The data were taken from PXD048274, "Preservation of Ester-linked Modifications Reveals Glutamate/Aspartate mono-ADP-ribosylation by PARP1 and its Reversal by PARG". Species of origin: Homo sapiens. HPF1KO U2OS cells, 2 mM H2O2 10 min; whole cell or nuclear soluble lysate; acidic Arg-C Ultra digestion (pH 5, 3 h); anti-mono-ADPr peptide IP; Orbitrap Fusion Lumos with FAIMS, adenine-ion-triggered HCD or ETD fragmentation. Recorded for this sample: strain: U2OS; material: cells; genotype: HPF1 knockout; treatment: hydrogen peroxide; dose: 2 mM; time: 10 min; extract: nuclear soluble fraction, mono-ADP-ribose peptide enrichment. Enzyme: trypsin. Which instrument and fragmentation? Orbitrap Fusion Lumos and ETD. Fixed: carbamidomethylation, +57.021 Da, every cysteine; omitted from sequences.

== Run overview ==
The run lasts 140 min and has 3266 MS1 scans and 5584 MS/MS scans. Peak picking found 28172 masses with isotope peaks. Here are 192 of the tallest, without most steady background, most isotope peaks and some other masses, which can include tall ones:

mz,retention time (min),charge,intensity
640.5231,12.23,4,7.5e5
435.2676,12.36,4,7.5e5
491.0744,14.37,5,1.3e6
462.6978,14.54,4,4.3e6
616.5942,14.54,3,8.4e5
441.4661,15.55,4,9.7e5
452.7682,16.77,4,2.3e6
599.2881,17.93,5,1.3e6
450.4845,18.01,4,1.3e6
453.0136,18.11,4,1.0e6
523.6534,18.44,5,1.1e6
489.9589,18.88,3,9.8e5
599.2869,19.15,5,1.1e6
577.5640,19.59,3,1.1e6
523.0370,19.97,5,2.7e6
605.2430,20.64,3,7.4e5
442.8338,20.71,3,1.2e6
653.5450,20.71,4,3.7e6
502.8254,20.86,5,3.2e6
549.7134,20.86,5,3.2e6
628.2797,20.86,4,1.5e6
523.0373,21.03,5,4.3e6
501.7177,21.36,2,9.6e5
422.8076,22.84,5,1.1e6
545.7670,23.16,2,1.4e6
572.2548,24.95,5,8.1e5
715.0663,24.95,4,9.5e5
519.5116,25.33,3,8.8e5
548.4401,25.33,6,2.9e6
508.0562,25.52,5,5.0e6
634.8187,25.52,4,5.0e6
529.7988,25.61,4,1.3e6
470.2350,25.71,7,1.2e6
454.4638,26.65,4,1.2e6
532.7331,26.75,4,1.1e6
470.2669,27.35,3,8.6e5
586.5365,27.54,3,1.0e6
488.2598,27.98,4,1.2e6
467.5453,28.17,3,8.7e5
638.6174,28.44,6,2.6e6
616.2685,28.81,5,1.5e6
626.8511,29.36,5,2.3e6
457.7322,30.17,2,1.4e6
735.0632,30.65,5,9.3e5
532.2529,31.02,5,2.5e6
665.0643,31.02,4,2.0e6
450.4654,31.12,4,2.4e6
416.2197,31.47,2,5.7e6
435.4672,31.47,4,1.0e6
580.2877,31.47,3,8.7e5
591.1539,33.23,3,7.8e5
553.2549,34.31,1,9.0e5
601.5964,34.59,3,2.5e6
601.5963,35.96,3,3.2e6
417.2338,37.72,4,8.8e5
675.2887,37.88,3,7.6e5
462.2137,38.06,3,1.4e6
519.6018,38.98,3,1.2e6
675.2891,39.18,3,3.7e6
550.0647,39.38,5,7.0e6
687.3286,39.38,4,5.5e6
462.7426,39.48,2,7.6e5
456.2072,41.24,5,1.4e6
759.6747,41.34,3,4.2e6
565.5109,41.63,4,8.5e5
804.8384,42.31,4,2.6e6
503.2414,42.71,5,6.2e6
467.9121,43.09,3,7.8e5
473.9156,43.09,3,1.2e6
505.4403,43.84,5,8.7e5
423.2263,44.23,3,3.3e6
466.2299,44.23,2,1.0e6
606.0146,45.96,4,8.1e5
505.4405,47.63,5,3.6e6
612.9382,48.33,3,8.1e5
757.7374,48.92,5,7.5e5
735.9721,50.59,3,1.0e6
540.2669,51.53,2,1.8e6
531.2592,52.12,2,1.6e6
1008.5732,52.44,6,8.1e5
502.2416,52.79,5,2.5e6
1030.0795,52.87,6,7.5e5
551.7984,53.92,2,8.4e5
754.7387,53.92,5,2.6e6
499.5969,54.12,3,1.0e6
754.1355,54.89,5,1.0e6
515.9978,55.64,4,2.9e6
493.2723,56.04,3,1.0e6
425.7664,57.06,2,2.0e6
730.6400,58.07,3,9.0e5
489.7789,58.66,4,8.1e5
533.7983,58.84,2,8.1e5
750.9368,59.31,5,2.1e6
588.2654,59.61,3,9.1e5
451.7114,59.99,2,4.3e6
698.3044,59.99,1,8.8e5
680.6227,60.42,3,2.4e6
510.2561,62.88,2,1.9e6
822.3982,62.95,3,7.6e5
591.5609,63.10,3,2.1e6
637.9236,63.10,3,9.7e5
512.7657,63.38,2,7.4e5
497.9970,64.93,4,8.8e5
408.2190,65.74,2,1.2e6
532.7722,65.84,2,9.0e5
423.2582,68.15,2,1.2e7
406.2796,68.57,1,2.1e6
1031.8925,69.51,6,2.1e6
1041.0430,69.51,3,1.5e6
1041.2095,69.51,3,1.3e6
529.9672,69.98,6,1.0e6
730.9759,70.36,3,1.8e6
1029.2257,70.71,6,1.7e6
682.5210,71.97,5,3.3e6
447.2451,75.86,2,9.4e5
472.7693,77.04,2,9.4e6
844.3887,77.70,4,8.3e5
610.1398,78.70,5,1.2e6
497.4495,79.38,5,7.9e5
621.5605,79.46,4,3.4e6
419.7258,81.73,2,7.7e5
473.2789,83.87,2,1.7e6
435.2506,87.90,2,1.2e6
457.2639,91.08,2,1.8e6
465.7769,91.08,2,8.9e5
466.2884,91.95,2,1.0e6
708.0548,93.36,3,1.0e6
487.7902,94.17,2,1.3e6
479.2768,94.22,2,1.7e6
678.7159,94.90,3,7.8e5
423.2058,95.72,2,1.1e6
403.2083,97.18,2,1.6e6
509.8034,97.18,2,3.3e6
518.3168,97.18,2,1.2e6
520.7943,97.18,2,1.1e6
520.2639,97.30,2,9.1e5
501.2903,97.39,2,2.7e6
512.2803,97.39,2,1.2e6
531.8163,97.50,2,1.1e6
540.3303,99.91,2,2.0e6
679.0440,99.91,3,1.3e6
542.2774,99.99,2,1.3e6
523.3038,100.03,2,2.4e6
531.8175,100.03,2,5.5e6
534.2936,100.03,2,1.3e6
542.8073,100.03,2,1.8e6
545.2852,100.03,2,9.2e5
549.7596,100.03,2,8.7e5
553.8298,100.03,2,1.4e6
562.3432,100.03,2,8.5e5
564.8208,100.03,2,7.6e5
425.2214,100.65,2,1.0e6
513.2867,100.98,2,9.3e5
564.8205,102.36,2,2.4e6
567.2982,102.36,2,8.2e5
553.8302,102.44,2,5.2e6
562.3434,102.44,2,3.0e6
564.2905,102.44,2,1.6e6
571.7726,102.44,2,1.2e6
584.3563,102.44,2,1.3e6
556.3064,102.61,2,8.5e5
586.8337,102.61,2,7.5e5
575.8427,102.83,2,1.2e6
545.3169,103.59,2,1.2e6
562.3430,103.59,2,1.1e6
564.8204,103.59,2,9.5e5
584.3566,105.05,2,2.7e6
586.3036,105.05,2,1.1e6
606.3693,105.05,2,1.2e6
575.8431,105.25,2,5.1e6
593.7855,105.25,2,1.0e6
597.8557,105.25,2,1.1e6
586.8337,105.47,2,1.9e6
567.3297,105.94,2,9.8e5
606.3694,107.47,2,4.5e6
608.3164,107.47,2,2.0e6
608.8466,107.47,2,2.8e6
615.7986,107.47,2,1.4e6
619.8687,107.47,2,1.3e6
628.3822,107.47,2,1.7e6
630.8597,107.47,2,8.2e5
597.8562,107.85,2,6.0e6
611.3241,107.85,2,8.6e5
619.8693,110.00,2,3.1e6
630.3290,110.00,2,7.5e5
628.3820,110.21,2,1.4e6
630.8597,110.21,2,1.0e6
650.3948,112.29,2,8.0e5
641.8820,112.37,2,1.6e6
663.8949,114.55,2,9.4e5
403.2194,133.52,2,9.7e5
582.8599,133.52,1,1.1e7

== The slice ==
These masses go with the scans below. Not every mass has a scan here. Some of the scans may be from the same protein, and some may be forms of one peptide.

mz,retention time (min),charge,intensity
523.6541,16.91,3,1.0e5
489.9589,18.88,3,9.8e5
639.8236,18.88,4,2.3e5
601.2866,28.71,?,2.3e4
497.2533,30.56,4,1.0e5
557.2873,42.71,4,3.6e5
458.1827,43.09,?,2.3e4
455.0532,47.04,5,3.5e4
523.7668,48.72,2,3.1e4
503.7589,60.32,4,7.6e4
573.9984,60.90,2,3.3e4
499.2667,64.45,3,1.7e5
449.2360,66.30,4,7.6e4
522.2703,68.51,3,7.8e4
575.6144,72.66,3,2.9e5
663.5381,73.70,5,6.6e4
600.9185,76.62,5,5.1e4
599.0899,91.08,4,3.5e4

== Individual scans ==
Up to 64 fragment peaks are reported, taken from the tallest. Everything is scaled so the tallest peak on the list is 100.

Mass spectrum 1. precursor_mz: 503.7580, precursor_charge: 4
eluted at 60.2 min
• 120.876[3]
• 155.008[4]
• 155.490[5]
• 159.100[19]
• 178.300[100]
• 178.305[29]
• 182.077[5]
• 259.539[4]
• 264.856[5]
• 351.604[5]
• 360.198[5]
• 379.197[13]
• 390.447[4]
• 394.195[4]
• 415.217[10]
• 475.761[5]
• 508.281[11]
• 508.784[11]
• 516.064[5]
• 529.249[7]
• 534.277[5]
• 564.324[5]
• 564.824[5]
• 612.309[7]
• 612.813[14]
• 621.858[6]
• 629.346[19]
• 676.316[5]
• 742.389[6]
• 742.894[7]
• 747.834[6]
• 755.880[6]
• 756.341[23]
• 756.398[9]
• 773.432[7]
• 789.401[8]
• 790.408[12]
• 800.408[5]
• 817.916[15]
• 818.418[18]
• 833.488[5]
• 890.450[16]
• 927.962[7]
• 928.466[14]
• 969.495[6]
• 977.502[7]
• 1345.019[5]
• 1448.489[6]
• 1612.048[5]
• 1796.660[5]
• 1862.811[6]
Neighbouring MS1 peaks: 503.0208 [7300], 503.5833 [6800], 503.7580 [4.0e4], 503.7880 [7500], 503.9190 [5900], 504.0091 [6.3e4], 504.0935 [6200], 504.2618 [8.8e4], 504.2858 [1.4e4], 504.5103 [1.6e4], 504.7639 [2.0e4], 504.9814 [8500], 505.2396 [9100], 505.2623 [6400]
Fragment matches: y3 +QGR at 360.198; z1 +R at 159.100; z4 +AQG at 415.217; z7 +EPD at 756.341; z11^2+ at 612.309; z14^2+ +PKE at 789.401; z15^2+ +G at 817.916; c3 +FDV at 379.197; c7 at 790.408; c9^2+ +KP at 508.281; c10^2+ +L at 564.824; c11^2+ +E at 629.346; c13^2+ +EP at 742.389; c17^2+ at 927.962; c9^2+ M+1 at 508.784; c13^2+ M+1 at 742.894; z15^2+ M+1 at 818.418; c17^2+ M+1 at 928.466
Ranking:
#1 FDVGPKEKPLEEPDAQGR	secure, 99%
From: Death-inducer obliterator 1 (DIDO1, Q9BTC0)

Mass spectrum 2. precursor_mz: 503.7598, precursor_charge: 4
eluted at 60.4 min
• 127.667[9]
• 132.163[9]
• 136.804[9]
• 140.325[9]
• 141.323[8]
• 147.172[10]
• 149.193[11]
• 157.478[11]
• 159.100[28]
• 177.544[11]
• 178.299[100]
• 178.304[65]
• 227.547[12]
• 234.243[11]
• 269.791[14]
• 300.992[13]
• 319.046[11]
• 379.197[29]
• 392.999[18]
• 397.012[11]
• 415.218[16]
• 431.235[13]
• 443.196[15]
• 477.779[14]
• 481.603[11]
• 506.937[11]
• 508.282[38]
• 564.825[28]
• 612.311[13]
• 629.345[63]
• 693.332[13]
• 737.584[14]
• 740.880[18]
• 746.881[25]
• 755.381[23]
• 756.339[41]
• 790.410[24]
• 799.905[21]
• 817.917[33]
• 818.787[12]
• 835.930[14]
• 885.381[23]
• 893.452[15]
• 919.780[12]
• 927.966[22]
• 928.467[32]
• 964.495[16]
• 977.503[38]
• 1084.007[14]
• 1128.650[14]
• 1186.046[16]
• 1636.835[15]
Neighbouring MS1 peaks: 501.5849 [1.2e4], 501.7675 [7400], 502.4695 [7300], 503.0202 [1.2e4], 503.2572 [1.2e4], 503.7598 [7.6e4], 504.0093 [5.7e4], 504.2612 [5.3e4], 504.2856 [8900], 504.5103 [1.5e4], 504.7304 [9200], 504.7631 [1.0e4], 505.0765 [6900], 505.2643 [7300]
The same precursor as scan 1 and at about the same time. The peaks in common include scan 1's c10^2+, c11^2+, c17^2+, z1, z4, z7, z11^2+ and z15^2+.
Fragment matches: y4 at 431.235; z1 +R at 159.100; z4 +AQG at 415.218; z7 +EPD at 756.339; z8 +E at 885.381; z8^2+ at 443.196; z11^2+ +KPL at 612.311; z13^2+ +KE at 740.880; z15^2+ +GP at 817.917; c3 +FDV at 379.197; c7 at 790.410; c9^2+ +KP at 508.282; c10 +L at 1128.650; c10^2+ at 564.825; c11^2+ +E at 629.345; c14^2+ +EPD at 799.905; c17^2+ +AQG at 927.966; c17^2+ M+1 at 928.467
Ranking:
#1 FDVGPKEKPLEEPDAQGR	probable, 90%
From: Death-inducer obliterator 1 (DIDO1, Q9BTC0)

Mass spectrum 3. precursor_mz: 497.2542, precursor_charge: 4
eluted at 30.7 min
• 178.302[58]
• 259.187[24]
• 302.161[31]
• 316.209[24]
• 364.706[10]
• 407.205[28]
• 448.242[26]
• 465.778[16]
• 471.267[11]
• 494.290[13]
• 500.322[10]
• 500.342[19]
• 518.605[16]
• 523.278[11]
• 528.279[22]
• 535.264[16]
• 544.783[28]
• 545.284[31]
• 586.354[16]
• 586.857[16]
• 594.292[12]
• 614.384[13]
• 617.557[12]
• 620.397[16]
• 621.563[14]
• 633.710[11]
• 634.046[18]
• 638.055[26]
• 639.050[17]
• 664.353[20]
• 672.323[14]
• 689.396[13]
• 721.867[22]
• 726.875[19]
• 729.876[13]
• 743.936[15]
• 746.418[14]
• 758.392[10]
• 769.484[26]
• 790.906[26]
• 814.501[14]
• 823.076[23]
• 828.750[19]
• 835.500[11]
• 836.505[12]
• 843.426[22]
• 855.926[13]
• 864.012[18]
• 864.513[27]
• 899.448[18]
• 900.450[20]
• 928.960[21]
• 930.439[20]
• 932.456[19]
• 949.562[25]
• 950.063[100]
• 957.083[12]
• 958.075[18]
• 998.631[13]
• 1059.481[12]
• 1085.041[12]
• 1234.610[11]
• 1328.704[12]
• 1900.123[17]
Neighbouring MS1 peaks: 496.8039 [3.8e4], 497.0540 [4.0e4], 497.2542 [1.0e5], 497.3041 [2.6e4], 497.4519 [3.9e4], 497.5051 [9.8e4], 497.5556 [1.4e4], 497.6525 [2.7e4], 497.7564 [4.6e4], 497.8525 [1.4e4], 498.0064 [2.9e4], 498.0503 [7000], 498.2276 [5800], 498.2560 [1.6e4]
Fragment matches: z3 +EFK at 407.205; z4 +Q at 535.264; z5 +H at 672.323; z7 +LN at 899.448; z8^2+ +R at 528.279; z11^2+ +KSG at 664.353; z12^2+ +D at 721.867; z14^2+ +DK at 843.426; c2 +HF at 302.161; c4 +DK at 545.284; c8 at 932.456; c9^2+ +R at 544.783; c12^2+ +LNH at 726.875; c13^2+ +Q at 790.906; c15^2+ +EF at 928.960; z11+H at 1328.704; z7 M+1 at 900.450
Ranking:
#1 HFDKDKSGRLNHQEFK	secure, 99%
From: Spectrin alpha chain, non-erythrocytic 1 (SPTAN1, Q13813)

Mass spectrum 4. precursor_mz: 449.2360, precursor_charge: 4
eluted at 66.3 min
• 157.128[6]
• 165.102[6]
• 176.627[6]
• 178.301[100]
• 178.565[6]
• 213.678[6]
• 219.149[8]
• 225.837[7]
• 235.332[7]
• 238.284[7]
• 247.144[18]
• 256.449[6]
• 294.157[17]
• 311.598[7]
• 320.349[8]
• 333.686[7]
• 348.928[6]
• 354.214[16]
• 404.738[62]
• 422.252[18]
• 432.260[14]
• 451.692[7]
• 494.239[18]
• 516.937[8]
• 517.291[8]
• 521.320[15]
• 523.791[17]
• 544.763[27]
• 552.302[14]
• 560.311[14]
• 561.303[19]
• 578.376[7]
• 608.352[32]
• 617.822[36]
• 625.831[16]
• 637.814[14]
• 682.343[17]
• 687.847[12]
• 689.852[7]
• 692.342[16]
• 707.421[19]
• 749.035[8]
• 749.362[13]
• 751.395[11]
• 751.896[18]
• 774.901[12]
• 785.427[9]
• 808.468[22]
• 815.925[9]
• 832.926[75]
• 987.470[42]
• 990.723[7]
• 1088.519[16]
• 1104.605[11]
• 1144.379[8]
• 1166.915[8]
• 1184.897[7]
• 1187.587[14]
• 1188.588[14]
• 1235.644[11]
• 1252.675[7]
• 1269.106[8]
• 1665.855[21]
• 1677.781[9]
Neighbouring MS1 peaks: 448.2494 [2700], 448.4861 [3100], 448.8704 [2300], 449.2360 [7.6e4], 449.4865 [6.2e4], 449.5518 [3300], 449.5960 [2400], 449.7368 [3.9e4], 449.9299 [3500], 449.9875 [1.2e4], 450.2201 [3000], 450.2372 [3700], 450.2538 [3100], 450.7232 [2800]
Fragment matches: z2 +YK at 294.157; z3 +K at 422.252; z4 +V at 521.320; z5 +S at 608.352; z6 +V at 707.421; z6^2+ at 354.214; z7 +T at 808.468; z7^2+ at 404.738; z9^2+ +TH at 523.791; z10^2+ +G at 552.302; z11^2+ +M at 617.822; z12^2+ +E at 682.343; z15^2+ +VPA at 815.925; c1 +F at 165.102; c4 +VPA at 432.260; c5 +E at 561.303; c6 +M at 692.342; c7 +G at 749.362; c9 +TH at 987.470; c9^2+ at 494.239; c10 +T at 1088.519; c10^2+ at 544.763; c11 +V at 1187.587; c12^2+ +S at 637.814; c14^2+ +VK at 751.395; c15^2+ +Y at 832.926; z10+H at 1104.605; z11+H at 1235.644; c14^2+ M+1 at 751.896; c11 M+1 at 1188.588
Ranking:
#1 FVPAEMGTHTVSVKYK	secure, 99%
From: Filamin-A (FLNA, P21333)

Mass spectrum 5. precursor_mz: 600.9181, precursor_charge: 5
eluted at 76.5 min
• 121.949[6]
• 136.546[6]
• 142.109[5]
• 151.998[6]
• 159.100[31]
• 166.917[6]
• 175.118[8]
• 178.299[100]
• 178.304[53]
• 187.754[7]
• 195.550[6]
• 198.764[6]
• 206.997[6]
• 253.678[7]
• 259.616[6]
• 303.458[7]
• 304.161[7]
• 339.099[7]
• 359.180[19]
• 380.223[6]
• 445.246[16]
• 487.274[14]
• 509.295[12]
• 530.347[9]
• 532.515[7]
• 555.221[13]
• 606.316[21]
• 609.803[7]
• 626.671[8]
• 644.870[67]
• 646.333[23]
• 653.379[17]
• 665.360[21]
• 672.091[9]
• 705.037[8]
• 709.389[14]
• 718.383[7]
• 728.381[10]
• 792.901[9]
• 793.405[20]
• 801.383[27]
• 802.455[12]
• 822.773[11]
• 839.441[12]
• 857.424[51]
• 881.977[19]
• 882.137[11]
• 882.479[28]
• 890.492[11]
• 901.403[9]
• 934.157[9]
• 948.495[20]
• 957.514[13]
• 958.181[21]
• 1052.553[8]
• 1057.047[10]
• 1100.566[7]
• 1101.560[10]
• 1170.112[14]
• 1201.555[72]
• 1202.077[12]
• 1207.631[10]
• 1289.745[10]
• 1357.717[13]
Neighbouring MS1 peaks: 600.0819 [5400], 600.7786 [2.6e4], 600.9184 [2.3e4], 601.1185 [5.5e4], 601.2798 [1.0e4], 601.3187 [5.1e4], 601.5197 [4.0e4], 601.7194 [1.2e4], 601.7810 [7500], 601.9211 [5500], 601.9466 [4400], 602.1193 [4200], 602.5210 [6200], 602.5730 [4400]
Fragment matches: y1 +R at 175.118; y2 +E at 304.161; z1 +R at 159.100; z3 +AE at 359.180; z4 +K at 487.274; z7 +TLT at 802.455; z8^2+ +S at 445.246; z9^2+ +K at 509.295; z12^2+ +GIT at 644.870; z13^2+ +E at 709.389; c5 at 665.360; c12^2+ at 728.381; c13^2+ +E at 792.901; c14^2+ +E at 857.424; c18^2+ at 1057.047; c18^3+ at 705.037; c19^2+ +S at 1100.566; c21^2+ +TL at 1207.631; c24^2+ +TKA at 1357.717; c25^3+ +E at 948.495; z8+H at 890.492; z12+H at 1289.745
Ranking:
#1 DYIQKHPELNISEEGITKSTLTKAER	probable, 90%
From: Nucleolar transcription factor 1 (UBTF, P17480)

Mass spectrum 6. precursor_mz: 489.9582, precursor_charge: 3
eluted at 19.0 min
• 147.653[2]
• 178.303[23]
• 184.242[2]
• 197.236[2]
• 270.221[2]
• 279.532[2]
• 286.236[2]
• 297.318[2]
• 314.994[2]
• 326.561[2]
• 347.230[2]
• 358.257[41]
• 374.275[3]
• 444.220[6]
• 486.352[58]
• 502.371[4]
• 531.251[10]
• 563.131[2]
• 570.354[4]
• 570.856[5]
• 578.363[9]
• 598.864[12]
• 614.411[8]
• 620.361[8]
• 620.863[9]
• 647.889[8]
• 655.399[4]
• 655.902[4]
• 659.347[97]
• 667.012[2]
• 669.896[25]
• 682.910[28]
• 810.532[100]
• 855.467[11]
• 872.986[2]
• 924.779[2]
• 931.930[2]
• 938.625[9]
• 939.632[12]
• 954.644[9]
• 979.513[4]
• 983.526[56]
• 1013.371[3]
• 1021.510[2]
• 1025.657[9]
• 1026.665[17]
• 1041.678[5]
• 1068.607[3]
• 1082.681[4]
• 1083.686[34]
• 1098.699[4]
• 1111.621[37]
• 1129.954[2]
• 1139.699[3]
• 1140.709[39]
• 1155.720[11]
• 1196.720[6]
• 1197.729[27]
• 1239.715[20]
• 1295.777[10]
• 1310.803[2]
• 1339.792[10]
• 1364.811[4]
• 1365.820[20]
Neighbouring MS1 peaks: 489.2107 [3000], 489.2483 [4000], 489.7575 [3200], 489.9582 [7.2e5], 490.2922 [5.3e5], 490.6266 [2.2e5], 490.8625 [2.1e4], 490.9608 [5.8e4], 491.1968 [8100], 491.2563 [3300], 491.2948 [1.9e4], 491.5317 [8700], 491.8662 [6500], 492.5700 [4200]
Fragment matches: y3 +KVK at 374.275; y4 +K at 502.371; y8 at 954.644; y9 +S at 1041.678; y10 +G at 1098.699; y11 +G at 1155.720; z3 +KVK at 358.257; z4 +K at 486.352; z5 +Q at 614.411; z7 +VP at 810.532; z8 +K at 938.625; z9 +S at 1025.657; z10 +G at 1082.681; z11 +G at 1139.699; z11^2+ at 570.354; z12 +G at 1196.720; z12^2+ at 598.864; z14 +AP at 1364.811; z14^2+ at 682.910; c6 at 444.220; c7 +S at 531.251; c8 +K at 659.347; c10 +VP at 855.467; c11 +Q at 983.526; c12 +K at 1111.621; c13 +K at 1239.715; c13^2+ at 620.361; c14^2+ +V at 669.896; z8+H at 939.632; z9+H at 1026.665; z10+H at 1083.686; z11+H at 1140.709; z12+H at 1197.729; z14+H at 1365.820; z11^2+ M+1 at 570.856; c13^2+ M+1 at 620.863
Ranking:
#1 SAPGGGSKVPQKKVK	secure, 99%
From: Nucleophosmin (NPM1, P06748)

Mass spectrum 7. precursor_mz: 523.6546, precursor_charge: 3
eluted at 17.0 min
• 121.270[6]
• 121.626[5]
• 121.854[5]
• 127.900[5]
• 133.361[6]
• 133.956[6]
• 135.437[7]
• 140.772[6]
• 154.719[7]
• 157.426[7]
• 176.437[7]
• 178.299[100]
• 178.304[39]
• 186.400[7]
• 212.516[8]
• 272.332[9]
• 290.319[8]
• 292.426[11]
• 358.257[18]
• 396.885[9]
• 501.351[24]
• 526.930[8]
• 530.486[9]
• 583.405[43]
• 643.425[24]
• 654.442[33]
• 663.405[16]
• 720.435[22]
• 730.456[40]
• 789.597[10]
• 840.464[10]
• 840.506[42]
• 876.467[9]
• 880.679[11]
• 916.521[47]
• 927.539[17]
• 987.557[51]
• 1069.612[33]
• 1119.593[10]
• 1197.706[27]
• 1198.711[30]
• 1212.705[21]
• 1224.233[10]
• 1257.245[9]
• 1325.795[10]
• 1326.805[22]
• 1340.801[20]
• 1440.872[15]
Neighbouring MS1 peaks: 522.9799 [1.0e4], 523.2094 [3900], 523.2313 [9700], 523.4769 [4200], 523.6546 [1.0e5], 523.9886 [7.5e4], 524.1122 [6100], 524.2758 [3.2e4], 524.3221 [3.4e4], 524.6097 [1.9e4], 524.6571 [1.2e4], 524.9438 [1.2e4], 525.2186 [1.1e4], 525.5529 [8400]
Fragment matches: z3 +KVK at 358.257; z5 +KP at 583.405; z6 +A at 654.442; z8 +GE at 840.506; z9 +S at 927.539; z11 +AA at 1069.612; z12 +K at 1197.706; z13 +K at 1325.795; z13^2+ at 663.405; c4 at 501.351; c6 +AA at 643.425; c7 +S at 730.456; c9 +GE at 916.521; c10 +A at 987.557; c12 +KP at 1212.705; c13 +K at 1340.801; c14^2+ +V at 720.435; z12+H at 1198.711; z13+H at 1326.805
Ranking:
#1 LNKKAASGEAKPKVK	secure, 99%
From: Histone H1.2 (H1-2, P16403)

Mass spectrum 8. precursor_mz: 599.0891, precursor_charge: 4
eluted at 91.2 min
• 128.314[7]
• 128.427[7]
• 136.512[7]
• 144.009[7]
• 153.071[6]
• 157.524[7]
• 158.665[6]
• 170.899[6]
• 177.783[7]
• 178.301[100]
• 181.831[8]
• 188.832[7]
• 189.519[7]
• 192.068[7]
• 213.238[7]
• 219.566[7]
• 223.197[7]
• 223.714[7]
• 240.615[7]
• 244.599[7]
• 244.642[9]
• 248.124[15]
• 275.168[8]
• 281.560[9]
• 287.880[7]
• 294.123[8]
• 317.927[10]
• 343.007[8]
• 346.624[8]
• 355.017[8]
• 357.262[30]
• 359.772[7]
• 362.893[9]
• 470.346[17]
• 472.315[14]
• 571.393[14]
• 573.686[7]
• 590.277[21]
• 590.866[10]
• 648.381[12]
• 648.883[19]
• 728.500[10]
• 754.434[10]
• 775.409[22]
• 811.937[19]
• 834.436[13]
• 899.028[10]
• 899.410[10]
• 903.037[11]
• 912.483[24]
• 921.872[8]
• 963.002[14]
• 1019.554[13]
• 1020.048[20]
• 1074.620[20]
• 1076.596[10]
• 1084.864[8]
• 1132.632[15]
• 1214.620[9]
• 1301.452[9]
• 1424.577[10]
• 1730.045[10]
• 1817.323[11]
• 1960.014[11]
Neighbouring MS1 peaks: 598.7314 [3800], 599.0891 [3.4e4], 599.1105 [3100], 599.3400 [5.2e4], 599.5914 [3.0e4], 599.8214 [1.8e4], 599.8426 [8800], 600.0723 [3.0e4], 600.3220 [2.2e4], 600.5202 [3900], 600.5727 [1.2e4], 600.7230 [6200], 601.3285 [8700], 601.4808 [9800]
Fragment matches: z3 +LIK at 357.262; z4 +L at 470.346; z5 +T at 571.393; z10^2+ at 590.866; z11^2+ +D at 648.381; z16^2+ at 903.037; c2 +ET at 248.124; c5 +NLD at 590.277; c11 at 1214.620; c15^2+ at 834.436; c16^2+ +R at 912.483; c17^2+ +T at 963.002; c18^2+ +L at 1019.554; c20^2+ +LI at 1132.632; z6+H at 728.500; z11^2+ M+1 at 648.883; c18^2+ M+1 at 1020.048
Ranking:
#1 ETNLDSLPLVDTHSKRTLLIK	probable, 90%
From: Vimentin (VIM, P08670)

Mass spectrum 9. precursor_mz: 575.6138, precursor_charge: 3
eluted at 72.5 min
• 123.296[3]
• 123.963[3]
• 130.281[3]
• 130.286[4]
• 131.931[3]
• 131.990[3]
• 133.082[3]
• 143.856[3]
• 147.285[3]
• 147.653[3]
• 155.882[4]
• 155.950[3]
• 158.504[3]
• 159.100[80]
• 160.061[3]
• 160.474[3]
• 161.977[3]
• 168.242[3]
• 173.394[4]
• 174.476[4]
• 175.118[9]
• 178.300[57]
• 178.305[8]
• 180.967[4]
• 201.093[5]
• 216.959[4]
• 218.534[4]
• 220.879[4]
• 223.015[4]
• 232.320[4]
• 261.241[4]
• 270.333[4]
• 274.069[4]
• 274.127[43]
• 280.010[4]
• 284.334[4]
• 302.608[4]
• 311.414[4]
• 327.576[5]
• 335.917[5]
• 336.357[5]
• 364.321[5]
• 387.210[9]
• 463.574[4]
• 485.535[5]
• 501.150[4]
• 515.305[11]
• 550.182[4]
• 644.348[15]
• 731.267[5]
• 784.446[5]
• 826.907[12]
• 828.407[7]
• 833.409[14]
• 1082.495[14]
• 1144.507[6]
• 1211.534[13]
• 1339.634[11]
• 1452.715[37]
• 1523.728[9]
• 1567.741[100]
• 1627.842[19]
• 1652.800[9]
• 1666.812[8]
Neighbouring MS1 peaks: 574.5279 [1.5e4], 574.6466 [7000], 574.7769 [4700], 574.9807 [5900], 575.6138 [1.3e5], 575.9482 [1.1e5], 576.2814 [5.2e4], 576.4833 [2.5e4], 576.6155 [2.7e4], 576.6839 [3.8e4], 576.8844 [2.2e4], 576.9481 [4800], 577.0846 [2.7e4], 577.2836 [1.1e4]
Fragment matches: none
Ranking: unassigned

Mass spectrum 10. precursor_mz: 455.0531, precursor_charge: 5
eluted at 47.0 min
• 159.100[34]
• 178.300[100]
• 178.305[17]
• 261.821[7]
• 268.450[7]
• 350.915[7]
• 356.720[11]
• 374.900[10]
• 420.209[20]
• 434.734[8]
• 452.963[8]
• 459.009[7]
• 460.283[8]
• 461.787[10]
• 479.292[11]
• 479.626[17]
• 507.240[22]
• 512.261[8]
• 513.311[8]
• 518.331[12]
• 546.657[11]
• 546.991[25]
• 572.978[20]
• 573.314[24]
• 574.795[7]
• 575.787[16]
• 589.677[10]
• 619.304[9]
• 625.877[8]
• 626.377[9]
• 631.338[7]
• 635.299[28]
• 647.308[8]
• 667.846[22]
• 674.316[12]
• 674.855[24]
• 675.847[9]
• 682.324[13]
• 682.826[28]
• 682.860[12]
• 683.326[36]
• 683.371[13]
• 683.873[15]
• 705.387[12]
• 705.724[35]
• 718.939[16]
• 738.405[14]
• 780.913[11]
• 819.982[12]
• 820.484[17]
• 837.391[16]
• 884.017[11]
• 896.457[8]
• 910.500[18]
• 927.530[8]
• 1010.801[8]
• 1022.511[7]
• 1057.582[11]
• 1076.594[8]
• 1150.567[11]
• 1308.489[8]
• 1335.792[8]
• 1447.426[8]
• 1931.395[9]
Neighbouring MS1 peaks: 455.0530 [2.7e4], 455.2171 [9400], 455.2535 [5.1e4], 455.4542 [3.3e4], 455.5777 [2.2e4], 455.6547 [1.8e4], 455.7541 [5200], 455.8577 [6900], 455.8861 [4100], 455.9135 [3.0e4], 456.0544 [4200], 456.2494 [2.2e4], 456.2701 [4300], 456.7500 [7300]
Fragment matches: z1 +R at 159.100; z6^2+ at 356.720; z8^2+ +IP at 461.787; z9^2+ +L at 518.331; z10^3+ +S at 374.900; z11^2+ +Q at 625.877; z12^3+ +K at 460.283; z13^3+ +G at 479.292; z15^3+ +TT at 546.657; c4 at 420.209; c5 +S at 507.240; c6 +Q at 635.299; c8 +TT at 837.391; c10 +GK at 1022.511; c11 +Q at 1150.567; c11^2+ at 575.787; c12^2+ +S at 619.304; c13^2+ +L at 675.847; c15^2+ +IP at 780.913; c16^3+ +R at 572.978; c20^2+ at 1057.582; c20^3+ at 705.387; z13^3+ M+1 at 479.626; c16^3+ M+1 at 573.314; z11^2+ M+1 at 626.377
Ranking:
#1 TTAESQTTGKQSLIPRTPKAR	secure, 99%
From: Deoxynucleotidyltransferase terminal-interacting protein 2 (DNTTIP2, Q5QJE6)

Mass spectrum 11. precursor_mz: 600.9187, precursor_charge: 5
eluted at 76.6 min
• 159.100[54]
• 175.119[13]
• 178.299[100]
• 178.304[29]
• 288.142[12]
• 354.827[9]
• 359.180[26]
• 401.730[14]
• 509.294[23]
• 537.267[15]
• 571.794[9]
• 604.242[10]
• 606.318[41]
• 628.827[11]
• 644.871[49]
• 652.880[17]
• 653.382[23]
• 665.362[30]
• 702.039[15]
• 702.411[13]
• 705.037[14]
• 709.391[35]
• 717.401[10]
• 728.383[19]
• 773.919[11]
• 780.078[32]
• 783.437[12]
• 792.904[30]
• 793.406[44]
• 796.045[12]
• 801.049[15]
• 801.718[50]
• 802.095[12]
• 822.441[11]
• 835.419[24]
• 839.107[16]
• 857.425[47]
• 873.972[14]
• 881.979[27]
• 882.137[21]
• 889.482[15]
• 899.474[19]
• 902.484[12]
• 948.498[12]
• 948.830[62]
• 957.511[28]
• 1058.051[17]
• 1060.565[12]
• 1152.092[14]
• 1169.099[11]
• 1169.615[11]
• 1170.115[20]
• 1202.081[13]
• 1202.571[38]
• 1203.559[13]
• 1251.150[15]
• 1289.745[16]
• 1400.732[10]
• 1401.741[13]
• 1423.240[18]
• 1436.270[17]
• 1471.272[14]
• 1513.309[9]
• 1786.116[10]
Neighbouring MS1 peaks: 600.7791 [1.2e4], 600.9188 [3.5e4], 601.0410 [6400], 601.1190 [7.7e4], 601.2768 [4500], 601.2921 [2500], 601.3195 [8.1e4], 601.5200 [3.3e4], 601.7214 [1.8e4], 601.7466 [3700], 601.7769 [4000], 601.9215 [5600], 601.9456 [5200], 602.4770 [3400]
Same precursor as scan 5 and at about the same time. The peaks in common include that scan's c14^2+, c18^3+, c25^3+, z1, z3, z9^2+, z12^2+ and z13^2+.
Fragment matches: y1 +R at 175.119; z1 +R at 159.100; z2 +E at 288.142; z3 +A at 359.180; z7^2+ at 401.730; z8 +S at 889.482; z9^2+ +K at 509.294; z12^2+ +GIT at 644.871; z13^2+ +E at 709.391; z14^2+ +E at 773.919; z16^2+ +IS at 873.972; z22^3+ at 822.441; c4 at 537.267; c5 +K at 665.362; c7 +HP at 899.474; c12^2+ at 728.383; c13^2+ +E at 792.904; c14^2+ +E at 857.425; c18^3+ at 705.037; c22^3+ at 839.107; c25^3+ +KAE at 948.498; z6+H at 702.411; z12+H at 1289.745; c13^2+ M+1 at 793.406
Ranking:
#1 DYIQKHPELNISEEGITKSTLTKAER	secure, 99%
From: Nucleolar transcription factor 1 (UBTF, P17480)

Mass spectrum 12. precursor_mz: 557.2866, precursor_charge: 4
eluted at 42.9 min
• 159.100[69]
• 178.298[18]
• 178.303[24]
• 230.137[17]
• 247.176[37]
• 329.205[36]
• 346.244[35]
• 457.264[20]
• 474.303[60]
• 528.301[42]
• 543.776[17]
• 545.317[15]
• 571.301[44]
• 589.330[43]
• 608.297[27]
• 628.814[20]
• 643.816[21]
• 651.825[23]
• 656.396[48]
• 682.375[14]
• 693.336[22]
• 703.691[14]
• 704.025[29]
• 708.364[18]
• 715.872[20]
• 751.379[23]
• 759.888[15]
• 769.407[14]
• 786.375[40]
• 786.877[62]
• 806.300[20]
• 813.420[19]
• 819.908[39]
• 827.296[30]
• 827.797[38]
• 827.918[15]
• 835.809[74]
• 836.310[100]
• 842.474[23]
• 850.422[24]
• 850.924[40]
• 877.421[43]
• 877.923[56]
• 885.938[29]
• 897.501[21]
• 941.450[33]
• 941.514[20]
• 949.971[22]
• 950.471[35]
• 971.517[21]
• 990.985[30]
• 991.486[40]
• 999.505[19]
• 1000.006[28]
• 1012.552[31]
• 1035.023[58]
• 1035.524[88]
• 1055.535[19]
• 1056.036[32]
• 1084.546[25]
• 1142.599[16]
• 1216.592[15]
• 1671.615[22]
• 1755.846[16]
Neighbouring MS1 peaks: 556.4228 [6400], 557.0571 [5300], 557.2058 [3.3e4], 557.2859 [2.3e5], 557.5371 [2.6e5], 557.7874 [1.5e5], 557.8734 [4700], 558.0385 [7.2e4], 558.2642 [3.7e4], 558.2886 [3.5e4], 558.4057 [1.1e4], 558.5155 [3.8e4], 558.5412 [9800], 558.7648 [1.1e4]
Fragment matches: z1 +R at 159.100; z2 +A at 230.137; z3 +V at 329.205; z4 +Q at 457.264; z5 +A at 528.301; z6 +K at 656.396; z7 +W at 842.474; z8 +E at 971.517; z9^2+ +D at 543.776; z10^2+ +E at 608.297; z11^2+ +A at 643.816; z13^2+ +SK at 751.379; z14^2+ +H at 819.908; z15^2+ +D at 877.421; z16^2+ +Q at 941.450; z17^2+ +V at 990.985; z18^3+ +K at 703.691; c2 +TK at 247.176; c3 +V at 346.244; c4 +Q at 474.303; c5 +D at 589.330; c7 +HS at 813.420; c8 +K at 941.514; c9 +A at 1012.552; c10^2+ +E at 571.301; c11^2+ +D at 628.814; c12^2+ +E at 693.336; c13^2+ +W at 786.375; c14^2+ +K at 850.422; c15^2+ +A at 885.938; c16^2+ +Q at 949.971; c17^2+ +V at 999.505; c18^2+ +A at 1035.023; z10+H at 1216.592; z18^3+ M+1 at 704.025; c13^2+ M+1 at 786.877; c14^2+ M+1 at 850.924; z15^2+ M+1 at 877.923; c16^2+ M+1 at 950.471; z17^2+ M+1 at 991.486; c17^2+ M+1 at 1000.006; c18^2+ M+1 at 1035.524
Ranking:
#1 TKVQDHSKAEDEWKAQVAR	secure, 99%
From: Nuclear mitotic apparatus protein 1 (NUMA1, Q14980)

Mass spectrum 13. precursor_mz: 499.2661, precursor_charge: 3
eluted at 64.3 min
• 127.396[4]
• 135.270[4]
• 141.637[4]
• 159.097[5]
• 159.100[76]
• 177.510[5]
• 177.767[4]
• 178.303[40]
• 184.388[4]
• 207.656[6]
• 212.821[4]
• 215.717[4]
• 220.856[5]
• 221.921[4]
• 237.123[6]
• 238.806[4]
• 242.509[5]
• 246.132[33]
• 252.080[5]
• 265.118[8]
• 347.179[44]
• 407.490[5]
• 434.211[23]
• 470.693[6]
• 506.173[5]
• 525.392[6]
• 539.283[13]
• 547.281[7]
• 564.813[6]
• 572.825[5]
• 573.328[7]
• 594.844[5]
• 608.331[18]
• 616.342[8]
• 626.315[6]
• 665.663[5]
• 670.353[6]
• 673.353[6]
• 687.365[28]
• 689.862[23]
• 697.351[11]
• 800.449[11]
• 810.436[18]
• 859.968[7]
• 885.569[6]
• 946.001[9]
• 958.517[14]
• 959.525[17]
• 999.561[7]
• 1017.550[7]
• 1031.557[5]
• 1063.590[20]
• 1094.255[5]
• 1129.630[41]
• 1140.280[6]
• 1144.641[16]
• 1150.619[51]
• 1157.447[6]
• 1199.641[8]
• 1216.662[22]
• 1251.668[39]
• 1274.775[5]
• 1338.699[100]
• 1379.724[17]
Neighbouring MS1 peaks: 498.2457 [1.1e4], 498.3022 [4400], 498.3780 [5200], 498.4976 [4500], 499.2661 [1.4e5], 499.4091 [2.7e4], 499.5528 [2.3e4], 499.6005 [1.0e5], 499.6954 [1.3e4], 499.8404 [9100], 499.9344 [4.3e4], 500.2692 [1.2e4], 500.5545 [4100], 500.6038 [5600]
Fragment matches: y5 at 547.281; y10 at 1031.557; y11 +L at 1144.641; z1 +R at 159.100; z2 +S at 246.132; z3 +T at 347.179; z4 +S at 434.211; z6 +RP at 687.365; z7 +L at 800.449; z9 +SA at 958.517; z11^2+ +LG at 564.813; z12^2+ +S at 608.331; z13^2+ +Y at 689.862; c5 at 539.283; c6 +S at 626.315; c7 +A at 697.351; c8 +L at 810.436; c10 +RP at 1063.590; c11 +S at 1150.619; c12 +T at 1251.668; c13 +S at 1338.699; z9+H at 959.525; z11+H at 1129.630; z12+H at 1216.662; z13+H at 1379.724
Ranking:
#1 TYSLGSALRPSTSR	secure, 99%
From: Vimentin (VIM, P08670)

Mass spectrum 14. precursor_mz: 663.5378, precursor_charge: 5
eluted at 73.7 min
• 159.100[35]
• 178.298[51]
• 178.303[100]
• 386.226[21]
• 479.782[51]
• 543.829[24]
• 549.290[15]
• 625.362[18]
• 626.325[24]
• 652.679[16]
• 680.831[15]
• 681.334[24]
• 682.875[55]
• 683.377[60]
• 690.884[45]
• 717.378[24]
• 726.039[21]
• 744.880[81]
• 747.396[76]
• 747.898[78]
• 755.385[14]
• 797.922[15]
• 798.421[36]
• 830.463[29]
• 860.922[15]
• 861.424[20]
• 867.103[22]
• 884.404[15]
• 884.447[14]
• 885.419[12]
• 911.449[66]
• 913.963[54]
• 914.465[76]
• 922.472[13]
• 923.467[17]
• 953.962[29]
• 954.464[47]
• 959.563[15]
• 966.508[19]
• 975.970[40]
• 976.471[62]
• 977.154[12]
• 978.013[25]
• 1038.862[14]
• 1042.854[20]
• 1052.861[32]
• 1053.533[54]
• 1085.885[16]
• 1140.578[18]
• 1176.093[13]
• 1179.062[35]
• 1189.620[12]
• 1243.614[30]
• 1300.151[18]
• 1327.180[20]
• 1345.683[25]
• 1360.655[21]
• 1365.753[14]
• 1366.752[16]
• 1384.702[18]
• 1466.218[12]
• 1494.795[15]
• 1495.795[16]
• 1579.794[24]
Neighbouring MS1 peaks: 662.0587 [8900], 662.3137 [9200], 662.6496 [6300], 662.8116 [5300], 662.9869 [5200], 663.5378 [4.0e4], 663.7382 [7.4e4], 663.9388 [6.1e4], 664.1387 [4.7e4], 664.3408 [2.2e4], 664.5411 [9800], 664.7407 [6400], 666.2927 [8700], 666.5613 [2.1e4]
Fragment matches: z1 +R at 159.100; z3 +NI at 386.226; z4 +Y at 549.290; z6 +AP at 717.378; z7 +L at 830.463; z8^2+ +K at 479.782; z9^2+ +K at 543.829; z10^2+ +Y at 625.362; z11^2+ +D at 682.875; z12^2+ +E at 747.396; z13^2+ +T at 797.922; z15^2+ +MT at 913.963; z16^2+ +K at 978.013; c7 at 626.325; c10 +RPS at 966.508; c11 +S at 1053.533; c12 +S at 1140.578; c14 +GY at 1360.655; c14^2+ at 680.831; c15^2+ +K at 744.880; c17^2+ +MT at 860.922; c18^2+ +T at 911.449; c19^2+ +E at 975.970; c22^2+ +DYK at 1179.062; c27^3+ at 977.154; c29^3+ +NI at 1052.861; z8+H at 959.563; z11+H at 1365.753; z12+H at 1494.795; c14^2+ M+1 at 681.334; z11^2+ M+1 at 683.377; z12^2+ M+1 at 747.898; c17^2+ M+1 at 861.424; z15^2+ M+1 at 914.465; c19^2+ M+1 at 976.471; z11+H M+1 at 1366.752; z12+H M+1 at 1495.795
Ranking:
#1 TANAGPPRPSSSGYKMTTEDYKKLAPYNIR	secure, 99%
From: Zinc finger protein 185 (ZNF185, O15231)

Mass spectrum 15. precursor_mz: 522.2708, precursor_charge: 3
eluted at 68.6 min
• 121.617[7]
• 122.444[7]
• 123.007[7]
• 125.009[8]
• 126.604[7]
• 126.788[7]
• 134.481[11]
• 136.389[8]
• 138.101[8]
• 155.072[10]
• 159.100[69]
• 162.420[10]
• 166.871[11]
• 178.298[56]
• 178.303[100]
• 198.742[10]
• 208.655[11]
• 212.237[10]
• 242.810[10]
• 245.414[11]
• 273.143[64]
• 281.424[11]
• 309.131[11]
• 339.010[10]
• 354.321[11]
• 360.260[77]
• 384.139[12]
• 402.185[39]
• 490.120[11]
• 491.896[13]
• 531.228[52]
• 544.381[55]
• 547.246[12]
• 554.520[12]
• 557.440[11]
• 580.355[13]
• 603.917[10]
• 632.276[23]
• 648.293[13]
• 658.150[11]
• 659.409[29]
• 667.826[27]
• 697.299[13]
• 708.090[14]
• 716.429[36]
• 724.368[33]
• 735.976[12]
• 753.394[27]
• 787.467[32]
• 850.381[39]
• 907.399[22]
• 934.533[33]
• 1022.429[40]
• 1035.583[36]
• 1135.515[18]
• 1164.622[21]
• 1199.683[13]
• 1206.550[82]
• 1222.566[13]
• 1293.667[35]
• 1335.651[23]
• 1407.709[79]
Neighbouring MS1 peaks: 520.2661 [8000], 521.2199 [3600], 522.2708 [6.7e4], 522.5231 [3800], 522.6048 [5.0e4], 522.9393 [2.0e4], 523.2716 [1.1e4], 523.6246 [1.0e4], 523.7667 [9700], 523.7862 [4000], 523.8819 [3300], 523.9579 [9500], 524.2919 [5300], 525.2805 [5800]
Fragment matches: y4 at 547.246; y5 +T at 648.293; y11 at 1222.566; z1 +R at 159.100; z2 +N at 273.143; z3 +E at 402.185; z4 +E at 531.228; z5 +T at 632.276; z7 +AF at 850.381; z8 +G at 907.399; z9 +D at 1022.429; z10 +L at 1135.515; z11 +A at 1206.550; z12^2+ +K at 667.826; z13^2+ +I at 724.368; c3 +TIK at 360.260; c5 +AL at 544.381; c6 +D at 659.409; c7 +G at 716.429; c8 +A at 787.467; c9 +F at 934.533; c10 +T at 1035.583; c11 +E at 1164.622; c12 +E at 1293.667; c13 +N at 1407.709; z12+H at 1335.651
Ranking:
#1 TIKALDGAFTEENR	secure, 99%
From: Talin-1 (TLN1, Q9Y490)

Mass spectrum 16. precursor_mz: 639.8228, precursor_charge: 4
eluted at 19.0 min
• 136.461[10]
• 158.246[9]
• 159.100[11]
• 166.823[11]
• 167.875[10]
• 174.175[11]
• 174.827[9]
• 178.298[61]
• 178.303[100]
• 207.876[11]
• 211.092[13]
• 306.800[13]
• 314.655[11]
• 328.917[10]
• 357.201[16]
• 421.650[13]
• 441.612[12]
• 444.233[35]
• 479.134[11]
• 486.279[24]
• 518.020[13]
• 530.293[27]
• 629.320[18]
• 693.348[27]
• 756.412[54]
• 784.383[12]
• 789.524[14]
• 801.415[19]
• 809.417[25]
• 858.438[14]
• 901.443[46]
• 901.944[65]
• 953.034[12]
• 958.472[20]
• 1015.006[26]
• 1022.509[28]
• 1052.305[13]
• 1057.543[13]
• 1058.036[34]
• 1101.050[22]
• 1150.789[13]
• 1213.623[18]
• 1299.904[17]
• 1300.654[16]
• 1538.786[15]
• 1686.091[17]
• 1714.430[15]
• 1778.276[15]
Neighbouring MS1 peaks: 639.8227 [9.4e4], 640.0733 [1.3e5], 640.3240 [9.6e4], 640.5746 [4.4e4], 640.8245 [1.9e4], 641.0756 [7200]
Fragment matches: z1 +R at 159.100; z3 +TP at 357.201; z4 +S at 444.233; z7 +KPS at 756.412; z9 +DS at 958.472; z12^2+ +NGK at 629.320; z13^2+ +Q at 693.348; c5 at 530.293; c12 at 1300.654; c17^2+ at 901.443; c20^2+ +KPS at 1057.543; c21^2+ +S at 1101.050; c17^2+ M+1 at 901.944
Ranking:
#1 DTPAKNAQKSNQNGKDSKPSSTPR	probable, 90%
From: Nucleophosmin (NPM1, P06748)

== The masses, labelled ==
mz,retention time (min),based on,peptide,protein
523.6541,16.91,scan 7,LNKKAASGEAKPKVK,H1-2
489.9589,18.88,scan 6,SAPGGGSKVPQKKVK,NPM1
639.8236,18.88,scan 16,DTPAKNAQKSNQNGKDSKPSSTPR,NPM1
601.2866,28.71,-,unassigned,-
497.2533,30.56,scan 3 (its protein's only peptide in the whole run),HFDKDKSGRLNHQEFK,SPTAN1 (rests on one peptide)
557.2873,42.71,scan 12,TKVQDHSKAEDEWKAQVAR,NUMA1
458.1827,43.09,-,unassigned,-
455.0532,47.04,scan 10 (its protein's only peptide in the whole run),TTAESQTTGKQSLIPRTPKAR,DNTTIP2 (rests on one peptide)
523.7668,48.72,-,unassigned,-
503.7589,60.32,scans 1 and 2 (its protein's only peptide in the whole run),FDVGPKEKPLEEPDAQGR,DIDO1 (rests on one peptide)
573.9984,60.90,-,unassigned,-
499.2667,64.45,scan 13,TYSLGSALRPSTSR,VIM
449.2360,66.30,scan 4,FVPAEMGTHTVSVKYK,FLNA
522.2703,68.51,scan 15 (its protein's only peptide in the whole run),TIKALDGAFTEENR,TLN1 (rests on one peptide)
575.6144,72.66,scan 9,unassigned,-
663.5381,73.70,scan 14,TANAGPPRPSSSGYKMTTEDYKKLAPYNIR,ZNF185
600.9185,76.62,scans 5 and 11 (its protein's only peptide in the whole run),DYIQKHPELNISEEGITKSTLTKAER,UBTF (rests on one peptide)
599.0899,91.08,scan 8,ETNLDSLPLVDTHSKRTLLIK,VIM

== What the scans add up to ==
- Scans 6 and 16: 2 peptides of Nucleophosmin (NPM1, P06748). These scans cover residues 143-157 and 198-221 of its 294 residues.
- Scans 8 and 13: 2 peptides of Vimentin (VIM, P08670). These scans cover residues 37-50 and 425-445 of its 466 residues.